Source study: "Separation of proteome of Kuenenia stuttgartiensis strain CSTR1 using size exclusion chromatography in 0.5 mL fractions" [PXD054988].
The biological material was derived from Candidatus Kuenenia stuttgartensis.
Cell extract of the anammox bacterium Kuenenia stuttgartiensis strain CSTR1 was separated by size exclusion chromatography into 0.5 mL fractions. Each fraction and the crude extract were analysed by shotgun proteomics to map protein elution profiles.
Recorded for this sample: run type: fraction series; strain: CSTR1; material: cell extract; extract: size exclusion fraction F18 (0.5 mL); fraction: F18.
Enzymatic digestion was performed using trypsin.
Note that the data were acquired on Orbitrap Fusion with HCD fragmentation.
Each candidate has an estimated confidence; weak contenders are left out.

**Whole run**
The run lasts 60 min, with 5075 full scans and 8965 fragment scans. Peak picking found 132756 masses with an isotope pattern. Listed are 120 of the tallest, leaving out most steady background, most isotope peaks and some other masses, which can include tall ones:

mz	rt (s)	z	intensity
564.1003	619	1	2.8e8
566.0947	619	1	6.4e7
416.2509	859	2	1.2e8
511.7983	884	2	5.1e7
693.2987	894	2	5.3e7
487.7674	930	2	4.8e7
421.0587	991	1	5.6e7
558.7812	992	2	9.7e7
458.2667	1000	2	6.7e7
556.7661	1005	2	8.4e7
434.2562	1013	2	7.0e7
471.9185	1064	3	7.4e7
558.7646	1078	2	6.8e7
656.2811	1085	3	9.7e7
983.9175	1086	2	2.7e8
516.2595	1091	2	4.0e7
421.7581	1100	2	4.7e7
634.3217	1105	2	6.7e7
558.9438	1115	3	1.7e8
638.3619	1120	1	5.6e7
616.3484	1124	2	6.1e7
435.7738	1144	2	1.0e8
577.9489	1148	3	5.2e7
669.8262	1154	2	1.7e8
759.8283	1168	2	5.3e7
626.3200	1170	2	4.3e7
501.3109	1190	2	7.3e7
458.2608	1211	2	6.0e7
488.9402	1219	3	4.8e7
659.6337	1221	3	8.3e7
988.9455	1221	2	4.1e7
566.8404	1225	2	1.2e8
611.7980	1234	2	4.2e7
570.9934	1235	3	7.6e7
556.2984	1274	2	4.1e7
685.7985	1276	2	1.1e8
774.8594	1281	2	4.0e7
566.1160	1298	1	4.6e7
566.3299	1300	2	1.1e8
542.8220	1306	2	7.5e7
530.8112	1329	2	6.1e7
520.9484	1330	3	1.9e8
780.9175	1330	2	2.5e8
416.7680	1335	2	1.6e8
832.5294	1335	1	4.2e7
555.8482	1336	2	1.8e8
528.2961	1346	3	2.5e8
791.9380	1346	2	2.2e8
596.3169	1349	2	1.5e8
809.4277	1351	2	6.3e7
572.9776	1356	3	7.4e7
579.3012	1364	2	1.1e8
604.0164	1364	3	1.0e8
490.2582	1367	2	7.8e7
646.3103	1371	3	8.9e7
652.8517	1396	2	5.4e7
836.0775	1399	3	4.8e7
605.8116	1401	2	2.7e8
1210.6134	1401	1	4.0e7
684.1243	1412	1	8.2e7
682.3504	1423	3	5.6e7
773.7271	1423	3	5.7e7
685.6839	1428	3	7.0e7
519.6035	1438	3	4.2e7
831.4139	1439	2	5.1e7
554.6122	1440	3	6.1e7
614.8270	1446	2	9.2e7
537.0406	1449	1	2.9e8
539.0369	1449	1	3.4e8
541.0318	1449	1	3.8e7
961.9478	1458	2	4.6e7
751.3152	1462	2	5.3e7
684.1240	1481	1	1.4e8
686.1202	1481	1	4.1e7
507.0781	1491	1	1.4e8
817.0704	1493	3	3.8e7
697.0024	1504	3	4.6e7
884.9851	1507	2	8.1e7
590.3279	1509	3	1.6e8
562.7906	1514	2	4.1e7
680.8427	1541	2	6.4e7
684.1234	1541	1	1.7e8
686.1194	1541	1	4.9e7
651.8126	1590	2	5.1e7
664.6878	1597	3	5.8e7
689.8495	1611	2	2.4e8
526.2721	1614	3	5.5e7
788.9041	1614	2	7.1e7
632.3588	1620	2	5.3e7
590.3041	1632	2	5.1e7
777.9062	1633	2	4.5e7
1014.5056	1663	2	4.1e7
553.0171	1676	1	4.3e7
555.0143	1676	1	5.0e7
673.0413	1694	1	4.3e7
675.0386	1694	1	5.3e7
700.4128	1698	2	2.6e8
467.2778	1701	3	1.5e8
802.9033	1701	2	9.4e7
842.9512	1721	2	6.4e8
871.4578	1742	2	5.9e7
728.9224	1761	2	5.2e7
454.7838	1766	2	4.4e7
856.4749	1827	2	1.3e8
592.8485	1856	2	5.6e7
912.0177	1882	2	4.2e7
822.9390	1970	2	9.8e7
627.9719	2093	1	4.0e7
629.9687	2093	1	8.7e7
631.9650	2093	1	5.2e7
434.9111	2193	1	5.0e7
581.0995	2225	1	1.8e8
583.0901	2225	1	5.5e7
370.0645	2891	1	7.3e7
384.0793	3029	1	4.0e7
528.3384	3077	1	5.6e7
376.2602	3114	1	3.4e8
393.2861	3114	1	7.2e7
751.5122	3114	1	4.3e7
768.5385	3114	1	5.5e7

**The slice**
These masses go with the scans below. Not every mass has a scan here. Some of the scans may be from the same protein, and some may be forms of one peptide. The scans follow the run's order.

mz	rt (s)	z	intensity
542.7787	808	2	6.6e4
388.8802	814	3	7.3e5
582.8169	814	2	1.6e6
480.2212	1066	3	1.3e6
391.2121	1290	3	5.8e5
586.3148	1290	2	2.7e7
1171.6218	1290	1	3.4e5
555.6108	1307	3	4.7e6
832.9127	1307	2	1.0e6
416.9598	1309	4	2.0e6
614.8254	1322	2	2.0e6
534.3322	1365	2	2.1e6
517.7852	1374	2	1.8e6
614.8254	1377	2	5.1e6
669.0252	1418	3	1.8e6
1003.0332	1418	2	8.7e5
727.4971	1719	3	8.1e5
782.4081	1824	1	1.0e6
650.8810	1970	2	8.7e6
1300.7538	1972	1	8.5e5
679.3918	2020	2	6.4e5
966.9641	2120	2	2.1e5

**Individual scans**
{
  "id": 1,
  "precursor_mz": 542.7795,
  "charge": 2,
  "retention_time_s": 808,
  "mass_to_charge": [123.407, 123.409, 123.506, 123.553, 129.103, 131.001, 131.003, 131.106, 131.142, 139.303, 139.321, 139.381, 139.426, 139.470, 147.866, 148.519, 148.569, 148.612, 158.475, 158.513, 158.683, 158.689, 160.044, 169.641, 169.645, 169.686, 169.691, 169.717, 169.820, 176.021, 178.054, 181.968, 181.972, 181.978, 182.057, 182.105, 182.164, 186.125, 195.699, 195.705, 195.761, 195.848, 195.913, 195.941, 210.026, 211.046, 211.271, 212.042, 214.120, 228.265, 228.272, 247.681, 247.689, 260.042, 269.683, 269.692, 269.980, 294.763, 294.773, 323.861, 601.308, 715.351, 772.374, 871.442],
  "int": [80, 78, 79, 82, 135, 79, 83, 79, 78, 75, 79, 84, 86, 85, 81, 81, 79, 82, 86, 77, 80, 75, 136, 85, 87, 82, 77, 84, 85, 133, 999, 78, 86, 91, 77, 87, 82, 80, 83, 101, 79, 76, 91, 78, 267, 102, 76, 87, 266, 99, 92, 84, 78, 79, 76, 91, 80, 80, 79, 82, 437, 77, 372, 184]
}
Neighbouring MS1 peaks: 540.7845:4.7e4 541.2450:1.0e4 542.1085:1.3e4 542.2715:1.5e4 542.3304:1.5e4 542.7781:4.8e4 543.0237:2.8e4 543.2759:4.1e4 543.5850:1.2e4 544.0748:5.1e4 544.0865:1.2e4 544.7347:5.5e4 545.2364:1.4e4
Peptide call: unidentified

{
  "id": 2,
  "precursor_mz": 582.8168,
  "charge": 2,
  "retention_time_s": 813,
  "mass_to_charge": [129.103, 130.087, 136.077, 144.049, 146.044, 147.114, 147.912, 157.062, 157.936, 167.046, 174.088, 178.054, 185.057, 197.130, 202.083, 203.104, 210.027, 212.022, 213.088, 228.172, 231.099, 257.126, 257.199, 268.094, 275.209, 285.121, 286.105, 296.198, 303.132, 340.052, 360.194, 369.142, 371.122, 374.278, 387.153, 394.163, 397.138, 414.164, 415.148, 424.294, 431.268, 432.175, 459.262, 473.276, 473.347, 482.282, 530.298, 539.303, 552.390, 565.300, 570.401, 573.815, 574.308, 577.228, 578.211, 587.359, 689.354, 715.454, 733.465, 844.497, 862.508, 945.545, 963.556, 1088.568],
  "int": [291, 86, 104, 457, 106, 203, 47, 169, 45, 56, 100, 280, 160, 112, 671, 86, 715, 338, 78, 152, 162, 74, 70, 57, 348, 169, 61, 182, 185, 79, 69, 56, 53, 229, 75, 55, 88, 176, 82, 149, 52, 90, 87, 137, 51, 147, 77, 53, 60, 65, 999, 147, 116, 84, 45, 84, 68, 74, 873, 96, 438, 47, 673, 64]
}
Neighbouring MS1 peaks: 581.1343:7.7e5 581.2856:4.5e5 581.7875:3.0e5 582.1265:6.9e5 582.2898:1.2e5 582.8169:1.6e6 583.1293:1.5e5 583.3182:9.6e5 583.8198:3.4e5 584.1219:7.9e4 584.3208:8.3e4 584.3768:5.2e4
Peptide call: SNTEYPVVKK
Confidence in the match: secure
Could also be: n/a
Labelled peaks:
y1	147.114
y2	275.209
y3	374.278
y4	473.347
y5	570.401
y6	733.465
y7	862.508
y8	963.556
y8 2+	482.282
y9 2+	539.303
b2	202.083
b3	303.132
b4	432.175
y1-H2O	129.103
y1-NH3	130.087
y2-H2O	257.199
y7-H2O	844.497
y8-H2O	945.545
y8-H2O 2+	473.276
y9-H2O 2+	530.298
b2-NH3	185.057
b3-H2O	285.121
b3-NH3	286.105
b4-H2O	414.164
b4-NH3	415.148
b5-H2O	577.228
b5-NH3	578.211
a2	174.088
precursor-H2O 2+	573.815
precursor-NH3 2+	574.308
PV internal	197.130
TE-CO internal	203.104
TE-H2O internal	213.088
VK internal	228.172
TE internal	231.099
PVV internal	296.198
YPV internal	360.194
TEY internal	394.163
PVVK internal	424.294
YPVV internal	459.262
immonium Y	136.077

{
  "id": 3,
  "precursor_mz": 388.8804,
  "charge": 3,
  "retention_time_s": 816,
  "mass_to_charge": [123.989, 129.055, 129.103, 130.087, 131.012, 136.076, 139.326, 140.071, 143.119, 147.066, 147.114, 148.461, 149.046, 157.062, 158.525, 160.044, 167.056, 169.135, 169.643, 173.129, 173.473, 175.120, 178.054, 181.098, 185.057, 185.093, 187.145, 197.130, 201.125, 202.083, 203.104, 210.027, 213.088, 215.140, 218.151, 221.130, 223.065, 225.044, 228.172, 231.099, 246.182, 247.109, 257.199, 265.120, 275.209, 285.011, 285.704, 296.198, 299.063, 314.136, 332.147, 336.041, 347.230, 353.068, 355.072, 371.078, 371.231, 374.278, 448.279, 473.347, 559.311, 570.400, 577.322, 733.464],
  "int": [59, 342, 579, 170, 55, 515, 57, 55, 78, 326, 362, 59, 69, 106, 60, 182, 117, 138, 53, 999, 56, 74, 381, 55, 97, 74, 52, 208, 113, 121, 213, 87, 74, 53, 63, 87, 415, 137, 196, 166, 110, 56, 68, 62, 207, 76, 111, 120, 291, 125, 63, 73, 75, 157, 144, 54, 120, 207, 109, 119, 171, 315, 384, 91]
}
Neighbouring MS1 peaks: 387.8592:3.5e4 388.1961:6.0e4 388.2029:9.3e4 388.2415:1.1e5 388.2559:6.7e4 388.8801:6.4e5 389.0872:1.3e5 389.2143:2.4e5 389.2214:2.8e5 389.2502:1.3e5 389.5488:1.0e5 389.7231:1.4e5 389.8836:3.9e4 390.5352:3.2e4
Same neutral mass as scan 2, at another charge and at about the same time. The peaks in common include scan 2's b2, y1, y2, y3, y4, y5 and y6.
Peptide call: SNTEYPVVKK
Confidence in the match: secure
Could also be: n/a
Labelled peaks:
y1	147.114
y2	275.209
y3	374.278
y4	473.347
y5	570.400
y5 2+	285.704
y6	733.464
b2	202.083
y1-H2O	129.103
y1-NH3	130.087
y2-H2O	257.199
b2-NH3	185.057
PVV internal	296.198
immonium Y	136.076

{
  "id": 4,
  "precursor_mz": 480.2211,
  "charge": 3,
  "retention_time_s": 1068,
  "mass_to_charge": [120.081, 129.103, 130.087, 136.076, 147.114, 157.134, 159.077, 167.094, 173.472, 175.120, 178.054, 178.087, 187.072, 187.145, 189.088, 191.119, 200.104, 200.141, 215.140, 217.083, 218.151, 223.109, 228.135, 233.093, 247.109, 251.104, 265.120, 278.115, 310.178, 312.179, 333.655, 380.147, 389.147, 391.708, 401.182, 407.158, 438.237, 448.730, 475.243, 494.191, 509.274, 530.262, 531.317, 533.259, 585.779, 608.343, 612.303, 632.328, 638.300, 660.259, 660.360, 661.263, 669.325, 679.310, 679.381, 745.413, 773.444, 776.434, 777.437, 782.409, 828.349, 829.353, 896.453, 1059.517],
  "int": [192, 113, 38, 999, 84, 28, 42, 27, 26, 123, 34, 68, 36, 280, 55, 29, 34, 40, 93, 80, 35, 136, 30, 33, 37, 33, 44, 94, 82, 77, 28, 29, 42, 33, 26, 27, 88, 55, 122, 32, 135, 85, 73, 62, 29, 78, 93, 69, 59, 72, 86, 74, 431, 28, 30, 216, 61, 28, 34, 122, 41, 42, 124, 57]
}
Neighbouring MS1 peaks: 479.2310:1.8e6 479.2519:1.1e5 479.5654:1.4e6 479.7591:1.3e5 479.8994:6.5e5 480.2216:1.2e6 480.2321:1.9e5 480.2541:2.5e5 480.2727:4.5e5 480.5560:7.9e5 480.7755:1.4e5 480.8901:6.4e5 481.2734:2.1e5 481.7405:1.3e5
Peptide call: YSEYNIGHYHR
Confidence in the match: secure
Could also be: n/a
Labelled peaks:
y1	175.120
y2	312.179
y3	475.243
y4	612.303
y5	669.325
y6	782.409
y6 2+	391.708
y7	896.453
y7 2+	448.730
y8	1059.517
y8 2+	530.262
y10 2+	638.300
b2	251.104
b3	380.147
y9-H2O 2+	585.779
b2-H2O	233.093
a2	223.109
SE-CO internal	189.088
NI-CO internal	200.141
SE internal	217.083
NI internal	228.135
YN internal	278.115
EYN-H2O internal	389.147
EYN internal	407.158
SEYN internal	494.191
immonium Y	136.076

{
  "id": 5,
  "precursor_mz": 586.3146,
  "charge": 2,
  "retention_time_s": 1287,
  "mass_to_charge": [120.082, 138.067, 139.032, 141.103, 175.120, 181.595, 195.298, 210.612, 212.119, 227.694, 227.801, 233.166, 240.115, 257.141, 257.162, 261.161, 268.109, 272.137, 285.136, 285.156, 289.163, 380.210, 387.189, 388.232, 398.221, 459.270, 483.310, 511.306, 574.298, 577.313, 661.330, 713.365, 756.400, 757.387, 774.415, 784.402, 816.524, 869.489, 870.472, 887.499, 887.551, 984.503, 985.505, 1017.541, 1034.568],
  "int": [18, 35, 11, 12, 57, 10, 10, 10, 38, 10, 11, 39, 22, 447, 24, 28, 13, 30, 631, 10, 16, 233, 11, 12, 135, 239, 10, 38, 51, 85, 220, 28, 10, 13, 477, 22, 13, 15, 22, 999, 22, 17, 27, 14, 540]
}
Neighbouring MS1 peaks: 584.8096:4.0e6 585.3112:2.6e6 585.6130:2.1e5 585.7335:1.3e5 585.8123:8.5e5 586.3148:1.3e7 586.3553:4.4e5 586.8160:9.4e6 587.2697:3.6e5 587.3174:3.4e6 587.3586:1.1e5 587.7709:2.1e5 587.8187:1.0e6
Peptide call: HFILSDAVNR
Confidence in the match: secure
Could also be: n/a
Labelled peaks:
y1	175.120
y2	289.163
y3	388.232
y4	459.270
y5	574.298
y6	661.330
y7	774.415
y8	887.499
y9	1034.568
b2	285.136
b3	398.221
b4	511.306
b6	713.365
b7	784.402
y2-NH3	272.137
y7-H2O	756.400
y7-NH3	757.387
y8-H2O	869.489
y8-NH3	870.472
y9-NH3	1017.541
b3-H2O	380.210
a2	257.141
a4	483.310
precursor-H2O 2+	577.313
FI-CO internal	233.166
FI internal	261.161
AVN internal	285.156
LSDA internal	387.189
immonium F	120.082

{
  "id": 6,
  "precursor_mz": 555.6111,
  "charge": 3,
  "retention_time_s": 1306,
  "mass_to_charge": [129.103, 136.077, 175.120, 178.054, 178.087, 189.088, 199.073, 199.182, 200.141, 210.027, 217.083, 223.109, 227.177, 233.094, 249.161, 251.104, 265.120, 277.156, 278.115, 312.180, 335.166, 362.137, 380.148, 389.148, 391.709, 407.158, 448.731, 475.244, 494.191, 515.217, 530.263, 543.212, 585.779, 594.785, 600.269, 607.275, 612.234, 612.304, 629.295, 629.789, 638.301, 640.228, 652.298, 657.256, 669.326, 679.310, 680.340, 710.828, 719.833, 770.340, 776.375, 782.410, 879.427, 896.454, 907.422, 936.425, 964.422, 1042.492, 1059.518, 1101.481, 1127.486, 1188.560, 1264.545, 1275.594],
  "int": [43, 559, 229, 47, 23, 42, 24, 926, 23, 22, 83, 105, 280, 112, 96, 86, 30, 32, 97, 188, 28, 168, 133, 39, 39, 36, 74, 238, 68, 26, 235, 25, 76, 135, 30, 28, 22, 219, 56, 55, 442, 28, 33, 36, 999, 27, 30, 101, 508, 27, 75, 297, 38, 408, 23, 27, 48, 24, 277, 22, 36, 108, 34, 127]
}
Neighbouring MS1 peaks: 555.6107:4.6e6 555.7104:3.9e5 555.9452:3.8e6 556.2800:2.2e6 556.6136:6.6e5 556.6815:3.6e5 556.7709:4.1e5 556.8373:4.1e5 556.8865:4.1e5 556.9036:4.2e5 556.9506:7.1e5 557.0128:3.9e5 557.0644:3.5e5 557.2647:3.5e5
Compared with scan 4, this peptide measures about 226.17 Da heavier. Shared peaks include that scan's y5, y6, y6 2+, y7, y7 2+, y8, y8 2+ and y10 2+.
Peptide call: LLYSEYNIGHYHR
Confidence in the match: secure
Could also be: n/a
Labelled peaks:
y1	175.120
y2	312.180
y3	475.244
y4	612.304
y5	669.326
y5 2+	335.166
y6	782.410
y6 2+	391.709
y7	896.454
y7 2+	448.731
y8	1059.518
y8 2+	530.263
y9	1188.560
y9 2+	594.785
y10	1275.594
y10 2+	638.301
y11 2+	719.833
y12 2+	776.375
b2	227.177
y5-NH3	652.298
y7-NH3	879.427
y8-NH3	1042.492
y9-H2O 2+	585.779
y10-H2O 2+	629.295
y10-NH3 2+	629.789
y11-H2O 2+	710.828
a2	199.182
SE-CO internal	189.088
SE-H2O internal	199.073
SE internal	217.083
YS-CO internal	223.109
YS-H2O internal	233.094
LY-CO internal	249.161
YS internal	251.104
LY internal	277.156
YN internal	278.115
YSE-H2O internal	362.137
YSE internal	380.148
EYN-H2O internal	389.148
EYN internal	407.158
SEYN internal	494.191
YSEY internal	543.212
immonium Y	136.077

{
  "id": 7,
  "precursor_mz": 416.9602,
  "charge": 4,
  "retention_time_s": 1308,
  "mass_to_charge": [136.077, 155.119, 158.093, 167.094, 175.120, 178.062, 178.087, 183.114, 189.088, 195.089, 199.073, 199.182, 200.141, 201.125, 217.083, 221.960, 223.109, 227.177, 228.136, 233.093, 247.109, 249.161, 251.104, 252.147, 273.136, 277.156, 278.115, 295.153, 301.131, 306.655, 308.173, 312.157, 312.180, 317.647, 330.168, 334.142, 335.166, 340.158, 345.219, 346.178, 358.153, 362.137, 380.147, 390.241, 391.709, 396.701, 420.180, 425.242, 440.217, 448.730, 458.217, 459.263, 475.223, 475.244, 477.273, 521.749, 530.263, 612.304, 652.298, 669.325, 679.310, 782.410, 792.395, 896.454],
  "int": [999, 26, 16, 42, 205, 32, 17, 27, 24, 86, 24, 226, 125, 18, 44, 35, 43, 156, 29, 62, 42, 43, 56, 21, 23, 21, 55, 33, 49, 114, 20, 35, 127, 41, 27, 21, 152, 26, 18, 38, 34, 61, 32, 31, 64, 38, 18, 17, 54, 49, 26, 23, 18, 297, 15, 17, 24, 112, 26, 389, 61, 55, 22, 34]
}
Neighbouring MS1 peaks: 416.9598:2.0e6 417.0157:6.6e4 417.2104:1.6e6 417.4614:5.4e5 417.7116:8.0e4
The same neutral mass as scan 6, at another charge and at about the same time. Recurring here: scan 6's y4, y5, y5 2+, y6, y6 2+, y7, y7 2+ and y8 2+.
Peptide call: LLYSEYNIGHYHR
Confidence in the match: secure
Could also be: n/a
Labelled peaks:
y1	175.120
y2	312.180
y3	475.244
y4	612.304
y4 2+	306.655
y5	669.325
y5 2+	335.166
y6	782.410
y6 2+	391.709
y7	896.454
y7 2+	448.730
y8 2+	530.263
b2	227.177
b3	390.241
b4	477.273
y1-NH3	158.093
y2-NH3	295.153
y3-NH3	458.217
y5-NH3	652.298
y7-NH3 2+	440.217
y8-NH3 2+	521.749
b4-H2O	459.263
a2	199.182
GH-CO internal	167.094
SE-CO internal	189.088
GH internal	195.089
SE-H2O internal	199.073
NI-CO internal	200.141
SE internal	217.083
YS-CO internal	223.109
NI internal	228.136
YS-H2O internal	233.093
LY-CO internal	249.161
YS internal	251.104
HY-CO internal	273.136
LY internal	277.156
YN internal	278.115
HY internal	301.131
IGH internal	308.173
GHY internal	358.153
YSE-H2O internal	362.137
YSE internal	380.147
immonium Y	136.077

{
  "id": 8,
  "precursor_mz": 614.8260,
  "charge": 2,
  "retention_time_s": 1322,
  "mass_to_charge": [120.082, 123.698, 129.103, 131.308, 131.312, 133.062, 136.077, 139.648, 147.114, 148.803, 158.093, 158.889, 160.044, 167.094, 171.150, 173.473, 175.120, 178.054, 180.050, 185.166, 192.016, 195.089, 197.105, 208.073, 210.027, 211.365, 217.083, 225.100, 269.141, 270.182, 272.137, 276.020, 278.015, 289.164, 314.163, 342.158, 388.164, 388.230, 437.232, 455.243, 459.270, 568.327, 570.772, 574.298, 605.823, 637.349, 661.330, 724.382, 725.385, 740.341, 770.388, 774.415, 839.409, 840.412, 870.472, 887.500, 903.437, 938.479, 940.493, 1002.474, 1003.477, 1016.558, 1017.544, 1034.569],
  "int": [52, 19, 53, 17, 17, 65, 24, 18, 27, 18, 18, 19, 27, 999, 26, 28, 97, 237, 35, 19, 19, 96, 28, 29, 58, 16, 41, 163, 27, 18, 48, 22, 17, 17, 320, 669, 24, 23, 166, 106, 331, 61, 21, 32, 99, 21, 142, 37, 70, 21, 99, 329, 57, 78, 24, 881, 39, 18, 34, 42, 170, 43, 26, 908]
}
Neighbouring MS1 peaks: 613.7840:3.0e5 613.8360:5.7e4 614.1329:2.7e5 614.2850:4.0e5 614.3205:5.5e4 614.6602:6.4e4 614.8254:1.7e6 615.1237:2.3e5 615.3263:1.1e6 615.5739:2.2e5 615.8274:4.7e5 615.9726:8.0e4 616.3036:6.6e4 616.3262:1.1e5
Compared with scan 5, this peptide measures about 57.02 Da heavier. Shared peaks include scan 5's y2, y3, y4, y5, y6, y7, y8 and y9. Moved by the same mass: scan 5's b2 to 342.158, b3 to 455.243, b4 to 568.327, b6 to 770.388.
Peptide call: H[+57.0215]FILSDAVNR
Confidence in the match: favoured
Could also be: [+57.0215]-HFILSDAVNR, outside chance
Labelled peaks under the best match:
y1	175.120
y2	289.164
y3	388.230
y4	459.270
y5	574.298
y6	661.330
y7	774.415
y8	887.500
y9	1034.569
b2	342.158
b3	455.243
b4	568.327
b6	770.388
b8	940.493
y1-NH3	158.093
y2-NH3	272.137
y8-NH3	870.472
y9-H2O	1016.558
y9-NH3	1017.544
b3-H2O	437.232
b5-H2O	637.349
a1	167.094
a2	314.163
precursor-H2O 2+	605.823
immonium F	120.082

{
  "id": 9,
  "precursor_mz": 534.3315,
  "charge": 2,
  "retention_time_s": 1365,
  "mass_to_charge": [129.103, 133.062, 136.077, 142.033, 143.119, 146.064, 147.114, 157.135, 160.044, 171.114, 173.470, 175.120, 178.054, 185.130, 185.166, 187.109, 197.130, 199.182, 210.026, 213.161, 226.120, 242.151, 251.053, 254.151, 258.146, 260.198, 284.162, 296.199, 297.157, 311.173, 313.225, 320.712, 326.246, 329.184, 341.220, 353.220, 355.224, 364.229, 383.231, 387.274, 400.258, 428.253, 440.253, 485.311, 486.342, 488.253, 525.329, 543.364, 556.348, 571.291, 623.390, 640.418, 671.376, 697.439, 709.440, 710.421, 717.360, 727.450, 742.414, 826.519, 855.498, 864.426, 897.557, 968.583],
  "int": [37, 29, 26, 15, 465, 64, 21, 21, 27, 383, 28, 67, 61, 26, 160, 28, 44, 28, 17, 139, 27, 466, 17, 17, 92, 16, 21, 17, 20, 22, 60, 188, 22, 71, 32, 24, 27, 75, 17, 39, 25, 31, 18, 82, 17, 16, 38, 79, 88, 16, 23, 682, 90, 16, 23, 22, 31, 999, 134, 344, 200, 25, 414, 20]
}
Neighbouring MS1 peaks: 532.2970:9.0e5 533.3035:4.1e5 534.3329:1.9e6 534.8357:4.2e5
Peptide call: GIAVSPGVVIR
Confidence in the match: secure
Could also be: n/a
Labelled peaks:
y1	175.120
y3	387.274
y4	486.342
y5	543.364
y6	640.418
y6 2+	320.712
y7	727.450
y7 2+	364.229
y8	826.519
y9	897.557
b2	171.114
b3	242.151
b4	341.220
b5	428.253
y6-NH3	623.390
y7-H2O	709.440
y7-NH3	710.421
y7-H2O 2+	355.224
a2	143.119
a4	313.225
a5	400.258
precursor-H2O 2+	525.329
IA-CO internal	157.135
IA internal	185.130
VI-CO internal	185.166
VS internal	187.109
VI internal	213.161
PGV internal	254.151
AVS internal	258.146
VSP internal	284.162
PGVV internal	353.220

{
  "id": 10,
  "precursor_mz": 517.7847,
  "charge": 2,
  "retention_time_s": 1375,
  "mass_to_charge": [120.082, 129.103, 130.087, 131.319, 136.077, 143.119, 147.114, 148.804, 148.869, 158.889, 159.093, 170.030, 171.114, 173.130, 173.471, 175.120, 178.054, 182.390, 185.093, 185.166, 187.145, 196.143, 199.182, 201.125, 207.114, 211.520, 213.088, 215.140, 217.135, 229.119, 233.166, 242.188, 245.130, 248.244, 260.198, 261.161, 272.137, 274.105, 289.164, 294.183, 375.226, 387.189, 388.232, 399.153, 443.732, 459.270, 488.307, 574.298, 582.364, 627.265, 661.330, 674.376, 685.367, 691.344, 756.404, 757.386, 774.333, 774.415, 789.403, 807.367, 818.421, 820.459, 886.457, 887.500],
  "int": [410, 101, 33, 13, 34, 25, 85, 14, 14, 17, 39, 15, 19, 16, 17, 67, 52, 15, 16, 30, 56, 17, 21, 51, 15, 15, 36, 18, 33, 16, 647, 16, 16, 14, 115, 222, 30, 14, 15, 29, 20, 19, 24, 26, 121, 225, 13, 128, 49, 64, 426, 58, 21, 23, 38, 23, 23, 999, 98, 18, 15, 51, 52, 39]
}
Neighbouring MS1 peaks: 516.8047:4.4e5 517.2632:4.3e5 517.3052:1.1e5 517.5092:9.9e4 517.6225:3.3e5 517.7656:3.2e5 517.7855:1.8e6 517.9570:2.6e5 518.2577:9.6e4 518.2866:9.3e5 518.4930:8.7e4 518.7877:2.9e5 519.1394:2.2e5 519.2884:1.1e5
Against scan 5, this peptide measures about 137.06 Da lighter. The peaks in common include that scan's y1, y2, y3, y4, y5, y6, y7 and y8. Moved by the same mass: scan 5's b3 to 261.161 (b2 here).
Peptide call: FILSDAVNR
Confidence in the match: secure
Could also be: n/a
Labelled peaks:
y1	175.120
y2	289.164
y3	388.232
y4	459.270
y5	574.298
y6	661.330
y7	774.415
y8	887.500
b2	261.161
y2-NH3	272.137
y7-H2O	756.404
y7-NH3	757.386
a2	233.166
AV-CO internal	143.119
AV internal	171.114
LS-CO internal	173.130
LS internal	201.125
SDA internal	274.105
LSDA internal	387.189
immonium F	120.082

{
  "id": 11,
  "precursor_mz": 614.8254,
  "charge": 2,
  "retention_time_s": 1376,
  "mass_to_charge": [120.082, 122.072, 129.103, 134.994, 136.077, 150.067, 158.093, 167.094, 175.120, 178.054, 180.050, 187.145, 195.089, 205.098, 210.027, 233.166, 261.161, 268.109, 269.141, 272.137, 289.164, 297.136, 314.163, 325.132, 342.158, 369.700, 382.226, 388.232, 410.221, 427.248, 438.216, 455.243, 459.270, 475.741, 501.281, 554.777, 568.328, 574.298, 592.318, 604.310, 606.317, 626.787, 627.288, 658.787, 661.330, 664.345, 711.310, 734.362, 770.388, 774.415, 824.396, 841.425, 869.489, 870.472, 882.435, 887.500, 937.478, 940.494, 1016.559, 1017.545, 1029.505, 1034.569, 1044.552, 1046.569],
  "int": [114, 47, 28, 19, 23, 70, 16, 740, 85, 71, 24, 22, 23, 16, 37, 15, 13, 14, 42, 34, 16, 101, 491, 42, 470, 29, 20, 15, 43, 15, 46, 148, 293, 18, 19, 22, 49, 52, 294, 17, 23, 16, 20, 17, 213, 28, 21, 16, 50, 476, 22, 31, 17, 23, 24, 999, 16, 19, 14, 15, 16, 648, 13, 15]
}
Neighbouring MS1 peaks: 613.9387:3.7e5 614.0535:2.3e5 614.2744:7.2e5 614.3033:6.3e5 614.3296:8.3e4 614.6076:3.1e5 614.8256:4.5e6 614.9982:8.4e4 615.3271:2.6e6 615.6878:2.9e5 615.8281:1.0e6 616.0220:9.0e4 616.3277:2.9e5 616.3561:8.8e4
Against scan 5, the neutral mass is about 57.02 Da heavier. Shared peaks include that scan's y2, y3, y4, y5, y6, y7, y8 and y9. Moved by the same mass: that scan's b2 to 342.158, b3 to 455.243, b4 to 568.328, b6 to 770.388, b7 to 841.425.
Peptide call: H[+57.0215]FILSDAVNR
Confidence in the match: favoured
Could also be: [+57.0215]-HFILSDAVNR, outside chance
Labelled peaks under the best match:
y1	175.120
y2	289.164
y3	388.232
y4	459.270
y5	574.298
y6	661.330
y7	774.415
y8	887.500
y9	1034.569
b2	342.158
b3	455.243
b4	568.328
b6	770.388
b7	841.425
b8	940.494
y1-NH3	158.093
y2-NH3	272.137
y8-H2O	869.489
y8-NH3	870.472
y9-H2O	1016.559
y9-NH3	1017.545
a1	167.094
a2	314.163
a3	427.248
precursor-NH3 2+	606.317
FI-CO internal	233.166
FI internal	261.161
immonium F	120.082

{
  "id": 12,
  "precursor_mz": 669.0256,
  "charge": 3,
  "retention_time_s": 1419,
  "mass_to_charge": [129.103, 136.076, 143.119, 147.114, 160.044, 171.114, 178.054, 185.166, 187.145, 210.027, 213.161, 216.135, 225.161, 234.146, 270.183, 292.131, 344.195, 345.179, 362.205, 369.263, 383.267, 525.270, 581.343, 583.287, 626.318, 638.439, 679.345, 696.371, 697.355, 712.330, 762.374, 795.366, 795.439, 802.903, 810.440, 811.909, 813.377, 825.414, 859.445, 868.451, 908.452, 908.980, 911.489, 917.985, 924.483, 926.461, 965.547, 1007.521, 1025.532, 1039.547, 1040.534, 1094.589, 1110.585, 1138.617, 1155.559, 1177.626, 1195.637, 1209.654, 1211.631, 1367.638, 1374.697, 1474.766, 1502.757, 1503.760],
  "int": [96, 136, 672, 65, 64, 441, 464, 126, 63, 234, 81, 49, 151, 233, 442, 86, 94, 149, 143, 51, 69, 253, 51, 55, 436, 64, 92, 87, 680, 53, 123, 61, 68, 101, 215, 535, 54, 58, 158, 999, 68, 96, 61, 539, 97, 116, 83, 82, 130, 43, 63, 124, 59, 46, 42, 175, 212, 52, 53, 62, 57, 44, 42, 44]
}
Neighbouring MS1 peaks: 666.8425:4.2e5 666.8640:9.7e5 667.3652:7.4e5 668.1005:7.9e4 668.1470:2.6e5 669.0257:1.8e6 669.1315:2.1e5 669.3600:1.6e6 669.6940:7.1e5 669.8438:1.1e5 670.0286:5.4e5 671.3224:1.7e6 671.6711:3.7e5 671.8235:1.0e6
Peptide call: GLVIVRPDDETLATYQSK
Confidence in the match: secure
Could also be: n/a
Labelled peaks:
y1	147.114
y2	234.146
y3	362.205
y4	525.270
y5	626.318
y6	697.355
y7	810.440
y8	911.489
y9	1040.534
y10	1155.559
y12	1367.638
y13 2+	762.374
y14 2+	811.909
y15 2+	868.451
y16 2+	917.985
b2	171.114
b3	270.183
b4	383.267
b6	638.439
b9	965.547
b10	1094.589
b11	1195.637
y1-H2O	129.103
y2-H2O	216.135
y3-H2O	344.195
y3-NH3	345.179
y6-H2O	679.345
y14-H2O 2+	802.903
y15-H2O 2+	859.445
y16-H2O 2+	908.980
b11-H2O	1177.626
a2	143.119
LV-CO internal	185.166
LV internal	213.161
YQ internal	292.131
IVR internal	369.263
immonium Y	136.076

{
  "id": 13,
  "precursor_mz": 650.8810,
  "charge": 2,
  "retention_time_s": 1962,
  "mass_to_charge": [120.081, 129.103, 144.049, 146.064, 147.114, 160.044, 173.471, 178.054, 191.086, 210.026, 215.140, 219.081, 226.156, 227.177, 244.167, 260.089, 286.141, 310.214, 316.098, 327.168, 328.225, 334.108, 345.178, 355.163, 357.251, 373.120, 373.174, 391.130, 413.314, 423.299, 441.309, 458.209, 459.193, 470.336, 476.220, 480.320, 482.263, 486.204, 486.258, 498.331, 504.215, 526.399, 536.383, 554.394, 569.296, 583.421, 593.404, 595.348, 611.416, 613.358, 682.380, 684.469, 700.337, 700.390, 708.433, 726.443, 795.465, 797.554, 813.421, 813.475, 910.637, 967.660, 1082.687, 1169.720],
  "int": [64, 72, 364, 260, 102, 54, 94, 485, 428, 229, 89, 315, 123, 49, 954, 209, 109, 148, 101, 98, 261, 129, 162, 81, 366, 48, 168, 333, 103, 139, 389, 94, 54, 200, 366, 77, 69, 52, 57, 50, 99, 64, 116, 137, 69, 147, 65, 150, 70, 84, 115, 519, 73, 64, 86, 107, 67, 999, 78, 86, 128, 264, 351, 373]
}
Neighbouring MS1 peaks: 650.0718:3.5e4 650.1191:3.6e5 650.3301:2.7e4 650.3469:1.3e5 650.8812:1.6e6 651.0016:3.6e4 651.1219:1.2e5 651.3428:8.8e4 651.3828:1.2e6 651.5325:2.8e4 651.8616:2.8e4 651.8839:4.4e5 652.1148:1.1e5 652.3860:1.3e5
Peptide call: MSDGILTIILPK
Confidence in the match: secure
Could also be: n/a
Labelled peaks:
y1	147.114
y2	244.167
y3	357.251
y4	470.336
y5	583.421
y6	684.469
y7	797.554
y8	910.637
y9	967.660
y10	1082.687
y11	1169.720
b2	219.081
b3	334.108
b4	391.130
b5	504.215
y1-H2O	129.103
y2-H2O	226.156
b3-H2O	316.098
b4-H2O	373.120
b5-H2O	486.204
b7-H2O	700.337
b8-H2O	813.421
a2	191.086
a5	476.220
LT internal	215.140
IL internal	227.177
SDG internal	260.089
DGI internal	286.141
ILT-H2O internal	310.214
ILT internal	328.225
SDGI internal	373.174
ILTI internal	441.309

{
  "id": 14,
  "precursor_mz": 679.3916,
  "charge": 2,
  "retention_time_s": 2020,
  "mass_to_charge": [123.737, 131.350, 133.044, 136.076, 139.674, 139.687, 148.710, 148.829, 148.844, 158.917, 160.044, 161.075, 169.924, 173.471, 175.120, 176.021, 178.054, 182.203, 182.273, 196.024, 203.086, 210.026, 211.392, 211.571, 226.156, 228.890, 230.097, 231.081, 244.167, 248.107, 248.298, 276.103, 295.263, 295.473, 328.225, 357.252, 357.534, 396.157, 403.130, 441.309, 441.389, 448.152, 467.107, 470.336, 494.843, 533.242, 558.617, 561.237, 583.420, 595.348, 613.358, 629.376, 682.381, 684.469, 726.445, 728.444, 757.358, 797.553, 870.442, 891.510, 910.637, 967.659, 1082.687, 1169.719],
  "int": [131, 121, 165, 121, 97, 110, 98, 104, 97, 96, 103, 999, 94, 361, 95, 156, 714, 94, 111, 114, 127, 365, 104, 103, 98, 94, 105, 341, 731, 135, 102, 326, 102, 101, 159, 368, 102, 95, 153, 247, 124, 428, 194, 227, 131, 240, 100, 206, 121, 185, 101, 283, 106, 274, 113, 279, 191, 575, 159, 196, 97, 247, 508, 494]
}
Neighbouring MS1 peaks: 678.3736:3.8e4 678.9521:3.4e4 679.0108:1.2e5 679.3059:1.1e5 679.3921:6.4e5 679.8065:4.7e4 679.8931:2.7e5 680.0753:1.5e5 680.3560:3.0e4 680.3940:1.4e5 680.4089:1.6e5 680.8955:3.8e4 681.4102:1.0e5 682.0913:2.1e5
Against scan 13, this peptide measures about 57.02 Da heavier. Shared peaks include scan 13's y4, y5, y6, y7, y8, y9, y10 and y11. Moved by the same mass: that scan's b2 to 276.103, b4 to 448.152, b5 to 561.237.
Peptide call: [+57.0215]-MSDGILTIILPK
Confidence in the match: favoured
Could also be: M[+57.0215]SDGILTIILPK, outside chance
Labelled peaks under the best match:
y2	244.167
y3	357.252
y4	470.336
y5	583.420
y6	684.469
y7	797.553
y8	910.637
y9	967.659
y10	1082.687
y11	1169.719
b2	276.103
b4	448.152
b5	561.237
y2-H2O	226.156
b7-H2O	757.358
b8-H2O	870.442
a1	161.075
a2	248.107
a5	533.242
ILT internal	328.225
ILTI internal	441.309

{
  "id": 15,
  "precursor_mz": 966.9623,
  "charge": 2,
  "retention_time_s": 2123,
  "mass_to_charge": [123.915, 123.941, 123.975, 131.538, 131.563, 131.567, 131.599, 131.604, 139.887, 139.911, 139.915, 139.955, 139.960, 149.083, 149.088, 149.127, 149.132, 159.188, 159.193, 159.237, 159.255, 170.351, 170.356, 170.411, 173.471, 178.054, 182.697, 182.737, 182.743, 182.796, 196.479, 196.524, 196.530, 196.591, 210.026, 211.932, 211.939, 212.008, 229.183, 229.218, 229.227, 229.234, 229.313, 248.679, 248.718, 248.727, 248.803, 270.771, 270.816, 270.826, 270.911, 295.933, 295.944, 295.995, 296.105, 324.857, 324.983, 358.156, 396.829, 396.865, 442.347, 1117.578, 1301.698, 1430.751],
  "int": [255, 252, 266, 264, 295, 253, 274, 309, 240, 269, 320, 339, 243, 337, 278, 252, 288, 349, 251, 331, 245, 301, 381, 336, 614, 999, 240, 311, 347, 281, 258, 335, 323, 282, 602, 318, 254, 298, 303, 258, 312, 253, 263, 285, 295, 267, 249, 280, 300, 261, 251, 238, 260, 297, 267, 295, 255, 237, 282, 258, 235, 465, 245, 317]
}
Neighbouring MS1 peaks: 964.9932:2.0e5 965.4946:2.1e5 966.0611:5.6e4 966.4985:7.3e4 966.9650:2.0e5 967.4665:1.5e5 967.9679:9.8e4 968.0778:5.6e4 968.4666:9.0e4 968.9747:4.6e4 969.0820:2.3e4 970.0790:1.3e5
Peptide call: GVDC[+57.0215]AEALDALEELVNSK
Confidence in the match: uncertain
Could also be: n/a
Labelled peaks:
y10	1117.578
y12	1301.698
y13	1430.751

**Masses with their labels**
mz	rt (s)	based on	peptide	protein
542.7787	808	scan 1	unlabelled	-
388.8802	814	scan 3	SNTEYPVVKK	hsp
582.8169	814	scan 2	SNTEYPVVKK	hsp
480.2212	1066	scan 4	YSEYNIGHYHR	hsp
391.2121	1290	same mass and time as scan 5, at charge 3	HFILSDAVNR	hsp
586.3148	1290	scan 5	HFILSDAVNR	hsp
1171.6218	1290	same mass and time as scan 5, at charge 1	HFILSDAVNR	hsp
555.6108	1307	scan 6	LLYSEYNIGHYHR	hsp
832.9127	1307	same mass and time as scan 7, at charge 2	LLYSEYNIGHYHR	hsp
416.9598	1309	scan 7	LLYSEYNIGHYHR	hsp
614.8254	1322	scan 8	H[+57.0215]FILSDAVNR (site uncertain)	hsp
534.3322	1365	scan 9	GIAVSPGVVIR	ptsI
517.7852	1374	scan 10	FILSDAVNR	hsp
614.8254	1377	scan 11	H[+57.0215]FILSDAVNR (site uncertain)	hsp
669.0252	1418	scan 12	GLVIVRPDDETLATYQSK	ptsI
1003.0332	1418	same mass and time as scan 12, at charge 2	GLVIVRPDDETLATYQSK	ptsI
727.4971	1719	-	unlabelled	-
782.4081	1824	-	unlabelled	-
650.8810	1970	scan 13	MSDGILTIILPK	hsp
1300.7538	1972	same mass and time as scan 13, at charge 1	MSDGILTIILPK	hsp
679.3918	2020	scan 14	[+57.0215]-MSDGILTIILPK (site uncertain)	hsp
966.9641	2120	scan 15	GVDC[+57.0215]AEALDALEELVNSK (uncertain)	ptsI, if the peptide is right

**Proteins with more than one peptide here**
- Scans 2, 3, 4, 5, 6, 7, 8, 10, 11, 13 and 14: 6 peptides of Putative small heat shock protein (hsp, Q1PVQ3, Kuenenia stuttgartiensis). These scans cover residues 2-11, 80-102 and 109-120 of its 134 residues.
- Scans 9 and 12: 2 peptides of Phosphoenolpyruvate-protein phosphotransferase (ptsI, Q1PXY6, Kuenenia stuttgartiensis). These scans cover residues 104-114 and 325-342 of its 678 residues. Scan 15 may belong here too.